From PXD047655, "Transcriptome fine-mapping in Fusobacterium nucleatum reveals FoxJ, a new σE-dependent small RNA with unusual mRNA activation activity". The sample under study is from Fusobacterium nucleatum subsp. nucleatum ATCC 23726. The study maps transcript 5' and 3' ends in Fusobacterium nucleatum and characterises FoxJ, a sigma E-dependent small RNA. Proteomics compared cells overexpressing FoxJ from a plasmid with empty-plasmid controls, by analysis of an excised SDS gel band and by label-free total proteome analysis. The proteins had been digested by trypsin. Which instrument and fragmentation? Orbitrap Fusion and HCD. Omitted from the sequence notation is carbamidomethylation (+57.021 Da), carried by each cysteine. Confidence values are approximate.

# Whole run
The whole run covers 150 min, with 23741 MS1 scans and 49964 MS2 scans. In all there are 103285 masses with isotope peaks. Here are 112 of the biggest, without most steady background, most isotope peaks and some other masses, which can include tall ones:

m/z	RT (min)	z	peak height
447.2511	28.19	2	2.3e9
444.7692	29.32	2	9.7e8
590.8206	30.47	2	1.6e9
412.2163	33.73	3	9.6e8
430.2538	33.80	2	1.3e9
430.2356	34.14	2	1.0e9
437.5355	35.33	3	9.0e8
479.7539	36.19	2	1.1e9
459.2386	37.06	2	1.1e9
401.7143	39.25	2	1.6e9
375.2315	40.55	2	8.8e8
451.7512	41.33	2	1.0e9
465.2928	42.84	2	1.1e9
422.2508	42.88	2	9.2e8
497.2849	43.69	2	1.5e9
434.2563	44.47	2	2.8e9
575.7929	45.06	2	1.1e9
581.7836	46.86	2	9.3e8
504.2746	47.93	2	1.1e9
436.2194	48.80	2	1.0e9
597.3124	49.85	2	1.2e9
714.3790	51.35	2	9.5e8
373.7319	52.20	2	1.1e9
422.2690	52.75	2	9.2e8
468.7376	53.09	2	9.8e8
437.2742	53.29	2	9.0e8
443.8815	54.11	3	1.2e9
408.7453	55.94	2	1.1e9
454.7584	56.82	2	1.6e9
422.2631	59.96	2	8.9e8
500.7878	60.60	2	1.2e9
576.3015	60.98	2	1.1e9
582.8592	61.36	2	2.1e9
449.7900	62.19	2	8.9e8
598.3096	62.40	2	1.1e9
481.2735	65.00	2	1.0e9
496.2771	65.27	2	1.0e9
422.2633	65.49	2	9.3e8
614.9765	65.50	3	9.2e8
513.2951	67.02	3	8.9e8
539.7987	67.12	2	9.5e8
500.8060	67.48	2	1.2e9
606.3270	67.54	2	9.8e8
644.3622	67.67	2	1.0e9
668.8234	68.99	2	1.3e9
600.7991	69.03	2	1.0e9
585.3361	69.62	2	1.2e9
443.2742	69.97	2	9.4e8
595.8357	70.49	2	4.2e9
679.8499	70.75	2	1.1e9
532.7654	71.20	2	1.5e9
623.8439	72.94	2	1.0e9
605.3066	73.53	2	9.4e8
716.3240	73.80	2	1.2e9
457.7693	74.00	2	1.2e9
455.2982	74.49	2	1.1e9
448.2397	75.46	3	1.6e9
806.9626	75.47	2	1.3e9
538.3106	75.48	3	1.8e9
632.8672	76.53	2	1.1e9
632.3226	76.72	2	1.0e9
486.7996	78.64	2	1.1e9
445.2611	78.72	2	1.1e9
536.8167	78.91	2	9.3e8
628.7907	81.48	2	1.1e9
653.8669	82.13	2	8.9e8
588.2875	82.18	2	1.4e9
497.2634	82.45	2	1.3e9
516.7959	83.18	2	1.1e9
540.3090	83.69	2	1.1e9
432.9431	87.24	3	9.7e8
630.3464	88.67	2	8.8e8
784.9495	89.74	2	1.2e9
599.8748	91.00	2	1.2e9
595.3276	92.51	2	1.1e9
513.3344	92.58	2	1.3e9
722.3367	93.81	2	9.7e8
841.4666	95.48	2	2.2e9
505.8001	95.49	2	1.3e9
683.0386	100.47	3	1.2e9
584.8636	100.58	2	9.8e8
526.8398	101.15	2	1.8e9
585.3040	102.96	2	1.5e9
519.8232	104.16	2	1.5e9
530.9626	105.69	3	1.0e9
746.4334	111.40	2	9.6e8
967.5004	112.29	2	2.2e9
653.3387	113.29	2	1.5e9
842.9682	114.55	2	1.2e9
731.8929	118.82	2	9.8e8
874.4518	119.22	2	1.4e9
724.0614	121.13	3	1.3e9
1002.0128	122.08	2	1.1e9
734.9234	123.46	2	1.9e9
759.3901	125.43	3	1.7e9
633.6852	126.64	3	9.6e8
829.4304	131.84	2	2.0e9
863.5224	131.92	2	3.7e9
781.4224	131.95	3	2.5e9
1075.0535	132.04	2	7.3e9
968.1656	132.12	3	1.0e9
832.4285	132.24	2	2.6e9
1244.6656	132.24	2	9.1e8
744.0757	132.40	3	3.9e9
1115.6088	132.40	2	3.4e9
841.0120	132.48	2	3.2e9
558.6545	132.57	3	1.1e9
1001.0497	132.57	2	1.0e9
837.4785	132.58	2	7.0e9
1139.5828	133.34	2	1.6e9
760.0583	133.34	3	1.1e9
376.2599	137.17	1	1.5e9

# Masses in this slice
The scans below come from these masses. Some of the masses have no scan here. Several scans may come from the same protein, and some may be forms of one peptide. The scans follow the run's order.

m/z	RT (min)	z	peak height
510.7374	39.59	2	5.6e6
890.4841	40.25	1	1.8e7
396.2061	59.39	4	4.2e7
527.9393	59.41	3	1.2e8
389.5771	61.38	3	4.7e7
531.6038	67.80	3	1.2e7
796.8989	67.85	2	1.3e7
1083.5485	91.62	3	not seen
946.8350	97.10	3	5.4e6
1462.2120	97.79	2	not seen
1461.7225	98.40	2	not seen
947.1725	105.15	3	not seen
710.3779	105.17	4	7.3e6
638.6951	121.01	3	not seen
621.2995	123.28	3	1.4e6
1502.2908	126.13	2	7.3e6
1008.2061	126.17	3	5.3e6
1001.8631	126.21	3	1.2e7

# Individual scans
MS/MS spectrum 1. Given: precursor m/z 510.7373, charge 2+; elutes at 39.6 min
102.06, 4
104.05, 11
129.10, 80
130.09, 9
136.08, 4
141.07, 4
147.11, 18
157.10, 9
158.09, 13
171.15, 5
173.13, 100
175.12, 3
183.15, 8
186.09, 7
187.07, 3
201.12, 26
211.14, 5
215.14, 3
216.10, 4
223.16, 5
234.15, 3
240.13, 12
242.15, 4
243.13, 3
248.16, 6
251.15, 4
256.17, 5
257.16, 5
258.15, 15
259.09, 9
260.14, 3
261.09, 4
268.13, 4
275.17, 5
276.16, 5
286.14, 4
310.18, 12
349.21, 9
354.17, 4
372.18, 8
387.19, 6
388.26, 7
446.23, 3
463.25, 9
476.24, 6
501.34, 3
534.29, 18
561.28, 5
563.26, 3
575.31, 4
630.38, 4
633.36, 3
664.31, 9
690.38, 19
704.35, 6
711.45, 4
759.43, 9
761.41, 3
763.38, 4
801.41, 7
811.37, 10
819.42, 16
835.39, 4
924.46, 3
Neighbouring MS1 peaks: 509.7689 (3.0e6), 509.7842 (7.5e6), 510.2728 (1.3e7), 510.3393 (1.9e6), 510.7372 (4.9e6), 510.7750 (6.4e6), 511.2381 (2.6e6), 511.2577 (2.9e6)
Best match: NAMEVAEEK [confident, 99%]
Peaks accounted for: 102.06 imm. E, 104.05 imm. M, 129.10 y1-H2O, 130.09 y1-NH3, 147.11 y1, 158.09 a2, 186.09 b2, 258.15 y2-H2O, 276.16 y2, 387.19 y3-H2O, 476.24 y4, 575.31 y5, 704.35 y6, 835.39 y7
Further peaks fit a co-eluting peptide: SLEGVANTTK, 2+, precursor 510.27. Ions: 201.12 b2, 248.16 y2, 349.21 y3, 463.25 y4, 534.29 y5, 633.36 y6, 690.38 y7, 819.42 y8

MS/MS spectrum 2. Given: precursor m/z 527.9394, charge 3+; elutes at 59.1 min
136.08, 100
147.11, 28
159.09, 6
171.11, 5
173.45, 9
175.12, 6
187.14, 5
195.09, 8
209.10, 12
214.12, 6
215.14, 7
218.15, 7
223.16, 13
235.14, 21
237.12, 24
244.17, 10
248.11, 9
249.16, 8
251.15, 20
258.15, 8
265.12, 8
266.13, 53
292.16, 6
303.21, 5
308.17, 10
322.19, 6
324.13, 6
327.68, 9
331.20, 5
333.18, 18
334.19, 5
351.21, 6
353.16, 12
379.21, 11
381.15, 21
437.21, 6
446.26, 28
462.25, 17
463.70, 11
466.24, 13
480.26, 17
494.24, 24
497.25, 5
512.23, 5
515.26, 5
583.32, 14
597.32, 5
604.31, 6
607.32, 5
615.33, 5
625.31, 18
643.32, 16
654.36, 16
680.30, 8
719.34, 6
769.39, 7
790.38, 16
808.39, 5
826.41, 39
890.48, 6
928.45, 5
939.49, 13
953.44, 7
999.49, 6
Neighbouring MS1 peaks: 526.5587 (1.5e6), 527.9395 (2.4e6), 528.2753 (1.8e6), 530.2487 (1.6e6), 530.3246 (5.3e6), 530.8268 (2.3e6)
Best match: AGHLTYLGDAHIGEK [confident, 99%]
Peaks accounted for: 136.08 imm. Y, 147.11 y1, 171.11 LG internal, 187.14 LT-CO internal, 195.09 GH internal, 209.10 AH internal, 215.14 LT internal, 223.16 HL-CO internal, 237.12 TY-CO internal, 248.11 b3-H2O, 251.15 HL internal, 258.15 y2-H2O, 265.12 TY internal, 266.13 b3, 292.16 y5++, 322.19 AHI internal, 324.13 DAH internal, 327.68 y6++, 333.18 y3, 351.21 a4, 379.21 b4, 381.15 GDAH internal, 437.21 DAHI internal, 446.26 y4, 462.25 b5-H2O, 480.26 b5, 515.26 HLTY internal, 583.32 y5, 615.33 a6, 643.32 b6, 654.36 y6, 769.39 y7, 808.39 y8-H2O, 826.41 y8, 928.45 b9, 939.49 y9, 999.49 b10

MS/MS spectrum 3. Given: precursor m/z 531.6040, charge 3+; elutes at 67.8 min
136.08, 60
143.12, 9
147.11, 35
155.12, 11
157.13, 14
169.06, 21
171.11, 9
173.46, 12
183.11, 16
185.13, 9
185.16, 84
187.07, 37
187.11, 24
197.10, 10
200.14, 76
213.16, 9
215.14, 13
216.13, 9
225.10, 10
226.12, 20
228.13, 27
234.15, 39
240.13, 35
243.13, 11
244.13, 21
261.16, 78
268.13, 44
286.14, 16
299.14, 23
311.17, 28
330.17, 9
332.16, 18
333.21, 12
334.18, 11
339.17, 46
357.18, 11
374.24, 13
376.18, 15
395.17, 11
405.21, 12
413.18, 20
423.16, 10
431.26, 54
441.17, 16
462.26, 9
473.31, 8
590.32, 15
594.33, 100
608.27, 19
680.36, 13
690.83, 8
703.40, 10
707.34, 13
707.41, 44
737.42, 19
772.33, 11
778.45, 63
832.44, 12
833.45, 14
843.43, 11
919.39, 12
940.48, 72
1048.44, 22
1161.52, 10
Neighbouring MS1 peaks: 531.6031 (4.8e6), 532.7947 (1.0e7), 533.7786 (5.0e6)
Best match: VIDTSHPYAFEVSK [tentative, 50%]; alternatively IVDTSHPYAFEVSK [tentative, 50%]
Peaks accounted for (first sequence): 136.08 imm. Y, 147.11 y1, 185.16 a2, 213.16 b2, 216.13 y2-H2O, 234.15 y2, 330.17 IDT internal, 332.16 PYA internal, 333.21 y3, 376.18 FEV internal, 441.17 DTSH internal, 462.26 y4, 608.27 PYAFE internal, 680.36 y6, 690.83 y12++, 707.34 PYAFEV internal, 843.43 y7, 940.48 y8
Further peaks fit a co-eluting peptide: EGVALYGINK, 2+, precursor 532.29. Ions: 187.07 b2, 261.16 y2, 286.14 b3, 357.18 b4, 374.24 y3, 431.26 y4, 594.33 y5, 707.41 y6, 778.45 y7

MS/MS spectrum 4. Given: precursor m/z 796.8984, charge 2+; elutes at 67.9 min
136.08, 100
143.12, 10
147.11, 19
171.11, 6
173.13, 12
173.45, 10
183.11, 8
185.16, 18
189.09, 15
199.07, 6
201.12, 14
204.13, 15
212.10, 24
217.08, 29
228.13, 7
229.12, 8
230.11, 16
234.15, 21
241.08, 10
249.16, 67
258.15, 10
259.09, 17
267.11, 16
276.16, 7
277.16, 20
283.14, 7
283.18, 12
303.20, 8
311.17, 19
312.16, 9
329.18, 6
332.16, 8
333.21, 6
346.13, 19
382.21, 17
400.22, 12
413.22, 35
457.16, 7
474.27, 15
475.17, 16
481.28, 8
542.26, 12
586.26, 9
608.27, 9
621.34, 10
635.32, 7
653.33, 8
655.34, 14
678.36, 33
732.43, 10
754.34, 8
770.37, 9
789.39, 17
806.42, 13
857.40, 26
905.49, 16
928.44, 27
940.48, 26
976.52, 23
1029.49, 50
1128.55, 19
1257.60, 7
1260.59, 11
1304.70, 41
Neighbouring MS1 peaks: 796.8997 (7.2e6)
Best match: IVDTSHPYAFEVSK [tentative, 40%]
Peaks accounted for: 136.08 imm. Y, 147.11 y1, 185.16 a2, 234.15 y2, 332.16 PYA internal, 333.21 y3, 413.22 y7-H2O++, 608.27 PYAFE internal, 635.32 b6-H2O, 653.33 b6, 940.48 y8, 1260.59 b11

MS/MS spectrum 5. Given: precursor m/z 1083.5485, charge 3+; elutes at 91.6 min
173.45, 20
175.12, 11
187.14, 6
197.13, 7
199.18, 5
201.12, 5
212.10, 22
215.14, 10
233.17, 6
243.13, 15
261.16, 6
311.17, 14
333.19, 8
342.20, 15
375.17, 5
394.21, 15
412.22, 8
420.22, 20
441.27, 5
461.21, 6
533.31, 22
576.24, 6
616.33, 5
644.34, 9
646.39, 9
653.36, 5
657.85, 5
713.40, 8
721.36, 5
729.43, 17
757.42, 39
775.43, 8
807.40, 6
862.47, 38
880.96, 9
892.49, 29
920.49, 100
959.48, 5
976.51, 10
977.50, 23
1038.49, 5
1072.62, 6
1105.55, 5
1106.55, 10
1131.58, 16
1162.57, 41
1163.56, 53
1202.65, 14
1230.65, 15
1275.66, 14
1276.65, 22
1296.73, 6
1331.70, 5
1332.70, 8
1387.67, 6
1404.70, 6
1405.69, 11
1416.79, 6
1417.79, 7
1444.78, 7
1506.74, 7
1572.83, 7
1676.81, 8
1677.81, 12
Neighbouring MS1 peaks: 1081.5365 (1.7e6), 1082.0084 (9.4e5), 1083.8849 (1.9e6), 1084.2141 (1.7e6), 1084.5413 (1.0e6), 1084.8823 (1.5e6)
Best match: IGRDTTIYPNVTLQGNTEIGENSEILSGTR [confident, 99%]
Peaks accounted for: 175.12 y1, 187.14 TI-CO internal, 197.13 TI-H2O internal, 201.12 VT internal, 212.10 PN internal, 215.14 TI internal, 243.13 EI internal, 311.17 PNV internal, 333.19 y3, 375.17 YPN internal, 412.22 PNVT internal, 420.22 y4, 533.31 y5, 644.34 b6, 646.39 y6, 653.36 PNVTLQ internal, 729.43 a7, 757.42 b7, 775.43 y7, 862.47 y8, 892.49 a8, 920.49 b8, 959.48 y18++, 976.51 y9, 1105.55 y10, 1131.58 b10, 1162.57 y11, 1202.65 a11, 1230.65 b11, 1275.66 y12, 1276.65 y12 isotope, 1331.70 b12, 1387.67 y13-NH3, 1404.70 y13, 1416.79 a13, 1417.79 a13 isotope, 1444.78 b13, 1572.83 b14, 1676.81 y16, 1677.81 y16 isotope

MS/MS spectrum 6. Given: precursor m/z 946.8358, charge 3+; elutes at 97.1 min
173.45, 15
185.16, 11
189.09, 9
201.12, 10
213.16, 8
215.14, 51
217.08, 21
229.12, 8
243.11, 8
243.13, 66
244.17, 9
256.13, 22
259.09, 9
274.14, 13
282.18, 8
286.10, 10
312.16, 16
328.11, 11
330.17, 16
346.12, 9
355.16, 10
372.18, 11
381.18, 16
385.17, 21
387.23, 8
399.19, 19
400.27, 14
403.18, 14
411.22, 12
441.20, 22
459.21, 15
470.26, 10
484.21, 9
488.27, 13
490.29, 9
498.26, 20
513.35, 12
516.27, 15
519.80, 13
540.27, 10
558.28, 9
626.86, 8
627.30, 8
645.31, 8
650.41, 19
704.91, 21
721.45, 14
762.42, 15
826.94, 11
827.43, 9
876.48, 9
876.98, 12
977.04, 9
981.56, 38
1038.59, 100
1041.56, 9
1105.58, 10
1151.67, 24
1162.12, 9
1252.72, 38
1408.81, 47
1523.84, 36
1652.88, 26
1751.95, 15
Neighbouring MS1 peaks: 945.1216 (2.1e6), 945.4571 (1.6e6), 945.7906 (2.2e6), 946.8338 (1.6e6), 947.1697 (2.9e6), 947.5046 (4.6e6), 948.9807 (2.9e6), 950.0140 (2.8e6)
Best match: IESSVIEESIVEN[+0.9840]GVTIGPYAHLRPK [confident, 99%]
Peaks accounted for: 185.16 VI-CO internal, 189.09 ES-CO internal, 201.12 SI internal, 213.16 VI internal, 215.14 a2, 217.08 ES internal, 229.12 VE internal, 243.13 b2, 244.17 y2, 256.13 SSV-H2O internal, 259.09 EE internal, 274.14 SSV internal, 312.16 b3-H2O, 328.11 EES-H2O internal, 330.17 b3, 346.12 EES internal, 372.18 IEE internal, 387.23 SSVI internal, 399.19 b4-H2O, 400.27 y3, 403.18 ESSV internal, 459.21 IEES internal, 488.27 a5, 498.26 b5-H2O, 513.35 y4, 516.27 b5, 519.80 y9++, 626.86 y11++, 650.41 y5, 704.91 y13++, 721.45 y6, 762.42 y14++, 826.94 y15++, 876.48 y16++, 876.98 y16++ isotope, 981.56 y8, 1038.59 y9, 1105.58 y20++, 1151.67 y10, 1162.12 y21++, 1252.72 y11, 1408.81 y13, 1523.84 y14, 1652.88 y15, 1751.95 y16

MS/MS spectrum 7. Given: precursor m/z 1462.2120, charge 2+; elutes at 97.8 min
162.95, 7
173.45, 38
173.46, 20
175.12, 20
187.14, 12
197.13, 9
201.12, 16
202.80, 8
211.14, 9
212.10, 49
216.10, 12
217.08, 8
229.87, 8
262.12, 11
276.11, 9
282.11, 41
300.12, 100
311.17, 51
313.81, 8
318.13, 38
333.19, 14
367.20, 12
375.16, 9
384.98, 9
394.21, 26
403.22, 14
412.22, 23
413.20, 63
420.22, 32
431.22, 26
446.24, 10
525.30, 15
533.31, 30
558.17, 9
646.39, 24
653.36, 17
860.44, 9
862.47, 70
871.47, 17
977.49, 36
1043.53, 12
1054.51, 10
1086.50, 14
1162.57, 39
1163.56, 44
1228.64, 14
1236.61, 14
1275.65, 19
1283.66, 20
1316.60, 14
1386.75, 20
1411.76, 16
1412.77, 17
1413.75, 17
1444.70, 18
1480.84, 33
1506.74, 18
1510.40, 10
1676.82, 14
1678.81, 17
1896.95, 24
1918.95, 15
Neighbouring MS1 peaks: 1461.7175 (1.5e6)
Compared with scan 5, the neutral mass is about 325.21 Da lighter. Shared peaks include scan 5's y1, y3, y4, y5, y6 and y8.
Best match: DTTIYPNVTLQGNTEIGEN[+0.9840]SEILSGTR [fairly confident, 90%]
Peaks accounted for: 175.12 y1, 201.12 VT internal, 212.10 PN internal, 216.10 NT internal, 217.08 b2, 300.12 b3-H2O, 311.17 PNV internal, 318.13 b3, 333.19 y3, 375.16 YPN internal, 403.22 a4, 412.22 PNVT internal, 413.20 b4-H2O, 420.22 y4, 431.22 b4, 525.30 PNVTL internal, 533.31 y5, 646.39 y6, 653.36 PNVTLQ internal, 862.47 y8, 977.49 y9, 1163.56 y11, 1506.74 y14, 1918.95 y18

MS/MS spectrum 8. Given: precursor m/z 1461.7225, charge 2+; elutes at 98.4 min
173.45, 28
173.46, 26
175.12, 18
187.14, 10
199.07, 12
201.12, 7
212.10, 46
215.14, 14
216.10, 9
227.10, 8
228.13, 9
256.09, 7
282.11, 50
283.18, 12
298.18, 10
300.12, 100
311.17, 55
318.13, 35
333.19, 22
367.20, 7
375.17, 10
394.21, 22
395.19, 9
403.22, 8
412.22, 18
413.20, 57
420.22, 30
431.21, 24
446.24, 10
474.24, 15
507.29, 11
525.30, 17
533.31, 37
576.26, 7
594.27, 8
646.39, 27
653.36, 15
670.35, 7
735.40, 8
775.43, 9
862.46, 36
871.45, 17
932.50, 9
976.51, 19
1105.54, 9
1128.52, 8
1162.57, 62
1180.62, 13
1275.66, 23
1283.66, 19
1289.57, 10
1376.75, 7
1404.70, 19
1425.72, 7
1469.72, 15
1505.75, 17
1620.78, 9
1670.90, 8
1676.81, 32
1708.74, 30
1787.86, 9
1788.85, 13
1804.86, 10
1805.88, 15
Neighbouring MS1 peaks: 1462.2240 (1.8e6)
Against scan 7, this peptide measures about 0.98 Da lighter. Recurring here: that scan's b3, b4, y1, y3, y4, y5, y6 and y8. Shifted by that mass: scan 7's y9 to 976.51, y11 to 1162.57, y14 to 1505.75.
Best match: DTTIYPNVTLQGNTEIGENSEILSGTR [confident, 99%]
Peaks accounted for: 175.12 y1, 187.14 TI-CO internal, 199.07 b2-H2O, 201.12 VT internal, 212.10 PN internal, 215.14 TI internal, 216.10 NT internal, 300.12 b3-H2O, 311.17 PNV internal, 318.13 b3, 333.19 y3, 375.17 YPN internal, 403.22 a4, 412.22 PNVT internal, 413.20 b4-H2O, 420.22 y4, 431.21 b4, 474.24 YPNV internal, 525.30 PNVTL internal, 533.31 y5, 576.26 b5-H2O, 594.27 b5, 646.39 y6, 653.36 PNVTLQ internal, 775.43 y7, 862.46 y8, 976.51 y9, 1105.54 y10, 1162.57 y11, 1275.66 y12, 1404.70 y13, 1505.75 y14, 1676.81 y16, 1804.86 y17, 1805.88 y17 isotope

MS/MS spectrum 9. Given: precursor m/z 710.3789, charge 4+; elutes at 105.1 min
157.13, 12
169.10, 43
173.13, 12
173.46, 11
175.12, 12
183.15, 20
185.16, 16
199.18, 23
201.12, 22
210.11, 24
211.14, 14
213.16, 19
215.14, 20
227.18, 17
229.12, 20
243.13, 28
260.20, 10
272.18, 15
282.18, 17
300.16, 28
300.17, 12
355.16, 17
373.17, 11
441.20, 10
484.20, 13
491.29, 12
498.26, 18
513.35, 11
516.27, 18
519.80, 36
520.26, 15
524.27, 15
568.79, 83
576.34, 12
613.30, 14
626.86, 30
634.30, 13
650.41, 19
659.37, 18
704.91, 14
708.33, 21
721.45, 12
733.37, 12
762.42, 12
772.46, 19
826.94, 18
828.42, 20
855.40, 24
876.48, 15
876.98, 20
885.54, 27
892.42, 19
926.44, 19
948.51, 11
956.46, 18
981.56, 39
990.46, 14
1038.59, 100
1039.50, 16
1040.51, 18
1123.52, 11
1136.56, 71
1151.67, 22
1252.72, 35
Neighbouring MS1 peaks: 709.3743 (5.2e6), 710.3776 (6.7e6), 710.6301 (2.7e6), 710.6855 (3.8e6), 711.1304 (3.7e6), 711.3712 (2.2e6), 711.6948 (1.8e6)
Same neutral mass as scan 6, in a different charge state, but 8 min later. The peaks in common include that scan's y9++, y10, y11, y11++, y13++, y14++, y15++ and y16++.
Best match: IESSVIEESIVEN[+0.9840]GVTIGPYAHLRPK [confident, 99%]
Peaks accounted for: 215.14 a2, 243.13 b2, 373.17 N[+0.9840]GVT internal, 491.29 y8++, 498.26 b5-H2O, 513.35 y4, 516.27 b5, 519.80 y9++, 576.34 y10++, 626.86 y11++, 650.41 y5, 704.91 y13++, 721.45 y6, 762.42 y14++, 826.94 y15++, 876.48 y16++, 876.98 y16++ isotope, 956.46 b9-H2O, 981.56 y8, 1038.59 y9, 1151.67 y10, 1252.72 y11

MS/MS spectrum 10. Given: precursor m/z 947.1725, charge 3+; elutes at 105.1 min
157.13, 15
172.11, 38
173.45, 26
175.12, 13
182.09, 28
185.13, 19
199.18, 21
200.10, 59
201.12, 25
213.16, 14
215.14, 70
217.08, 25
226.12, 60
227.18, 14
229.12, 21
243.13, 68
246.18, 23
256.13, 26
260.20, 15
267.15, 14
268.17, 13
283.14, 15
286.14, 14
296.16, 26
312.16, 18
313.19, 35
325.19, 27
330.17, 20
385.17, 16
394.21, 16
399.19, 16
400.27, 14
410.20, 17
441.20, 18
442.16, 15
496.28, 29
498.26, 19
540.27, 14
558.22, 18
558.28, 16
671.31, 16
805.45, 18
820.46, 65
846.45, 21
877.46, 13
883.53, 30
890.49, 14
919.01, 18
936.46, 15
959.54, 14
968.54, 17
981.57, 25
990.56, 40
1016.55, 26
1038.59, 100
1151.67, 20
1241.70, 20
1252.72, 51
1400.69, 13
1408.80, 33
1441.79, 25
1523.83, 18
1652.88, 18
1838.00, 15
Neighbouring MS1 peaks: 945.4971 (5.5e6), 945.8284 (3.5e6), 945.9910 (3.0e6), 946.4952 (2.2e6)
Best match: IESSVIEESIVEN[+0.9840]GVTIGPYAHLRPK picked at isotope +1 [fairly confident, 90%]
Peaks accounted for: 215.14 a2, 243.13 b2, 268.17 IGP internal, 312.16 b3-H2O, 330.17 b3, 399.19 b4-H2O, 400.27 y3, 498.26 b5-H2O, 981.57 y8, 1038.59 y9, 1151.67 y10, 1252.72 y11, 1408.80 y13, 1523.83 y14, 1652.88 y15

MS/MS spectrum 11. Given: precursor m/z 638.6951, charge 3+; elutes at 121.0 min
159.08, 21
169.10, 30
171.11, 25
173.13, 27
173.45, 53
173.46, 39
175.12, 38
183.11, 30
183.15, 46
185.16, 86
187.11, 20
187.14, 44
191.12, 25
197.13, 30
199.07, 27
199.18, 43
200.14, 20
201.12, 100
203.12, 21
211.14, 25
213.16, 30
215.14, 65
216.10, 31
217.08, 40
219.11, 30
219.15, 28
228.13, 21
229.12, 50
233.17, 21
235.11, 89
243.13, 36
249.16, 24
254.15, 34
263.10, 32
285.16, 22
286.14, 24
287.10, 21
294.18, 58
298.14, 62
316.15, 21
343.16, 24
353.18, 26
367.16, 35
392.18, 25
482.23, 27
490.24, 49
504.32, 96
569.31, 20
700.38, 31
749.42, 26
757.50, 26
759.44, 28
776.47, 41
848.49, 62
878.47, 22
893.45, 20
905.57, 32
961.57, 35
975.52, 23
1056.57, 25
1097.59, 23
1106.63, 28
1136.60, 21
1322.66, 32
Best match: LDGNILVTLGSNNVPLFK [fairly confident, 90%]
Peaks accounted for: 201.12 a2, 229.12 b2, 286.14 b3, 294.18 y2, 504.32 y4, 975.52 y9

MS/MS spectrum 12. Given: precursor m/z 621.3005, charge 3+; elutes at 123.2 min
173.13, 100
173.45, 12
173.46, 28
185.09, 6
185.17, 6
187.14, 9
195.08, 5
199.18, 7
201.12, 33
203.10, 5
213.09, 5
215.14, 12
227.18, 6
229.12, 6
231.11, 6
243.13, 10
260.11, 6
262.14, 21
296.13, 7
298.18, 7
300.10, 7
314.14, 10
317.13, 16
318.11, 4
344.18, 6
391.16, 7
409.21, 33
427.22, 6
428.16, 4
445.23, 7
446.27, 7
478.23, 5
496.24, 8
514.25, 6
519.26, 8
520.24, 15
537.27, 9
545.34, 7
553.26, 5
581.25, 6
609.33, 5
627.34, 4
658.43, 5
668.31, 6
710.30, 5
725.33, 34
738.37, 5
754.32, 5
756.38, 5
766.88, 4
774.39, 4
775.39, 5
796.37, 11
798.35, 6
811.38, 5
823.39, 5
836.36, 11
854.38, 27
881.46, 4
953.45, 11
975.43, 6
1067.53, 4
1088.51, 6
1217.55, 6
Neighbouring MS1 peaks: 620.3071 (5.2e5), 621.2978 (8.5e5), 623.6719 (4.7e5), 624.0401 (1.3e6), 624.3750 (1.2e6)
Best match: no reliable match

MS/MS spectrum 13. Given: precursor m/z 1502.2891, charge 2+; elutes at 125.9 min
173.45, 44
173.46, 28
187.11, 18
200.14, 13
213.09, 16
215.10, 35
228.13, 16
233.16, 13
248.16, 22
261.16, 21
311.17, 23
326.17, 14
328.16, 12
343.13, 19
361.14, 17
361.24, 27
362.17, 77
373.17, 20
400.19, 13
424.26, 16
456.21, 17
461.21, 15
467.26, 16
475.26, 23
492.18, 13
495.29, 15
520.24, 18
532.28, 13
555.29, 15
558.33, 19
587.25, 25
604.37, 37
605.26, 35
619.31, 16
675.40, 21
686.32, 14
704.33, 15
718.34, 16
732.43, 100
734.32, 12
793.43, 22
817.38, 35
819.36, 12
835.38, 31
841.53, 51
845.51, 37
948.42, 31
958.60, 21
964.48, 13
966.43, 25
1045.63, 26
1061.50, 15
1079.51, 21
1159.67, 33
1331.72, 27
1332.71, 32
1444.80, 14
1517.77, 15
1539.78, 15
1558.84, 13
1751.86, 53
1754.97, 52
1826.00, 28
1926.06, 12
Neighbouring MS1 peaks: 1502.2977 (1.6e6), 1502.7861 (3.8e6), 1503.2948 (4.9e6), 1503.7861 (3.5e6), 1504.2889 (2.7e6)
Best match: DVFIGSDTMLVAPVNIGDNSLIGAGSVITK [confident, 99%]
Peaks accounted for: 187.11 a2, 200.14 NI-CO internal, 215.10 b2, 228.13 NI internal, 233.16 FI-CO internal, 248.16 y2, 261.16 FI internal, 311.17 PVN internal, 361.14 GSDT internal, 361.24 y3, 362.17 b3, 373.17 IGSD internal, 424.26 PVNI internal, 461.21 DTML internal, 475.26 b4, 532.28 b5, 604.37 y6, 619.31 b6, 675.40 y7, 732.43 y8, 817.38 b8-H2O, 835.38 b8, 845.51 y9, 948.42 b9-H2O, 958.60 y10, 966.43 b9, 1045.63 y11, 1061.50 b10-H2O, 1079.51 b10, 1159.67 y12, 1331.72 y14, 1332.71 y14 isotope, 1444.80 y15, 1558.84 y16, 1754.97 y18, 1826.00 y19
Further peaks fit a co-eluting peptide: IAQQNPDILFIPDYYEQDGLIAIQAR, 2+, precursor 1502.78. Ions: 555.29 b5, 558.33 y5, 841.53 y8, 1539.78 y13, 1751.86 y15

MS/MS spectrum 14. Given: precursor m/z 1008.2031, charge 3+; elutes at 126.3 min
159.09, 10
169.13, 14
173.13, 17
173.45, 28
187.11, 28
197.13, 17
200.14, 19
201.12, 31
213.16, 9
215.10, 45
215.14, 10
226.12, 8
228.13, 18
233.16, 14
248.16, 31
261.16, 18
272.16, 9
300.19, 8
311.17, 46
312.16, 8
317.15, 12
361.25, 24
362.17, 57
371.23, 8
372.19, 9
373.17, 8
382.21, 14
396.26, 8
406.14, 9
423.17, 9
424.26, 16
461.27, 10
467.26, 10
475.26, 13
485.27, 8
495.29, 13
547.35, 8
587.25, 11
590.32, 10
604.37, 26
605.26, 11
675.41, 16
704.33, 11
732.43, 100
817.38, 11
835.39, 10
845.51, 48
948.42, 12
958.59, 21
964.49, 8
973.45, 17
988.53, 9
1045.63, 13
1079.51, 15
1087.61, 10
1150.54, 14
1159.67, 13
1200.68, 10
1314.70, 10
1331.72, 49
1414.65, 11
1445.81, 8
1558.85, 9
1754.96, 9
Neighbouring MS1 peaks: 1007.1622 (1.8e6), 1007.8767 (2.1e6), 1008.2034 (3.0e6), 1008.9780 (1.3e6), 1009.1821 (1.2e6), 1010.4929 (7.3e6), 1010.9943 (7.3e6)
Best match: DVFIGSDTM[+15.9949]LVAPVNIGDNSLIGAGSVITK picked at isotope +3 [fairly confident, 85%]; alternatively DVFIGSDTMLVAP[+15.9949]VNIGDNSLIGAGSVITK picked at isotope +3 [doubtful, 15%]
Peaks accounted for (first sequence): 169.13 PV-CO internal, 173.13 SL-CO internal, 187.11 a2, 197.13 PV internal, 200.14 NI-CO internal, 201.12 SL internal, 213.16 LV internal, 215.10 b2, 215.14 IT internal, 228.13 NI internal, 248.16 y2, 300.19 SVI internal, 311.17 PVN internal, 361.25 y3, 362.17 b3, 371.23 SLIG internal, 373.17 IGSD internal, 382.21 APVN internal, 424.26 PVNI internal, 475.26 b4, 547.35 y5, 604.37 y6, 675.41 y7, 732.43 y8, 817.38 b8-H2O, 835.39 b8, 845.51 y9, 958.59 y10, 1045.63 y11, 1159.67 y12, 1314.70 y14-NH3, 1331.72 y14, 1558.85 y16, 1754.96 y18

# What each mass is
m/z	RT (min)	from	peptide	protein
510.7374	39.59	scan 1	NAMEVAEEK	cobK
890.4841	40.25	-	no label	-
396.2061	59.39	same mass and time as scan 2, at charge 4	AGHLTYLGDAHIGEK	glmU
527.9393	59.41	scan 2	AGHLTYLGDAHIGEK	glmU
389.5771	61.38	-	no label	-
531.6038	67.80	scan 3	VIDTSHPYAFEVSK (only a guess)	cobK, if the peptide is right
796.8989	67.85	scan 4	IVDTSHPYAFEVSK (only a guess)	-
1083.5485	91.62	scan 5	IGRDTTIYPNVTLQGNTEIGENSEILSGTR	glmU
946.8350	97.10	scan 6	IESSVIEESIVEN[+0.9840]GVTIGPYAHLRPK	glmU
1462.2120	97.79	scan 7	DTTIYPNVTLQGNTEIGEN[+0.9840]SEILSGTR	glmU
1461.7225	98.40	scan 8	DTTIYPNVTLQGNTEIGENSEILSGTR	glmU
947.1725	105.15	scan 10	IESSVIEESIVEN[+0.9840]GVTIGPYAHLRPK picked at isotope +1	glmU
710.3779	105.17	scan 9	IESSVIEESIVEN[+0.9840]GVTIGPYAHLRPK	glmU
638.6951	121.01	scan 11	LDGNILVTLGSNNVPLFK	cobK
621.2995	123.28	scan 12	no label	-
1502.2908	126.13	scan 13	DVFIGSDTMLVAPVNIGDNSLIGAGSVITK	glmU
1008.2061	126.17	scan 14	DVFIGSDTM[+15.9949]LVAPVNIGDNSLIGAGSVITK picked at isotope +3 (site uncertain)	glmU
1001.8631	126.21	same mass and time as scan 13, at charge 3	DVFIGSDTMLVAPVNIGDNSLIGAGSVITK	glmU

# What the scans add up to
- Scans 1 and 11: 2 peptides of Precorrin-6A reductase (cobK, D5R9Z2). These scans cover residues 99-107 and 142-159 of its 266 residues. Scan 3 may belong here too.
- Scans 2, 5, 6, 7, 8, 9, 10, 13 and 14: 5 peptides of Bifunctional protein GlmU (glmU, Q8RHM3). These scans cover residues 264-293, 305-330, 356-370 and 395-424 of its 446 residues.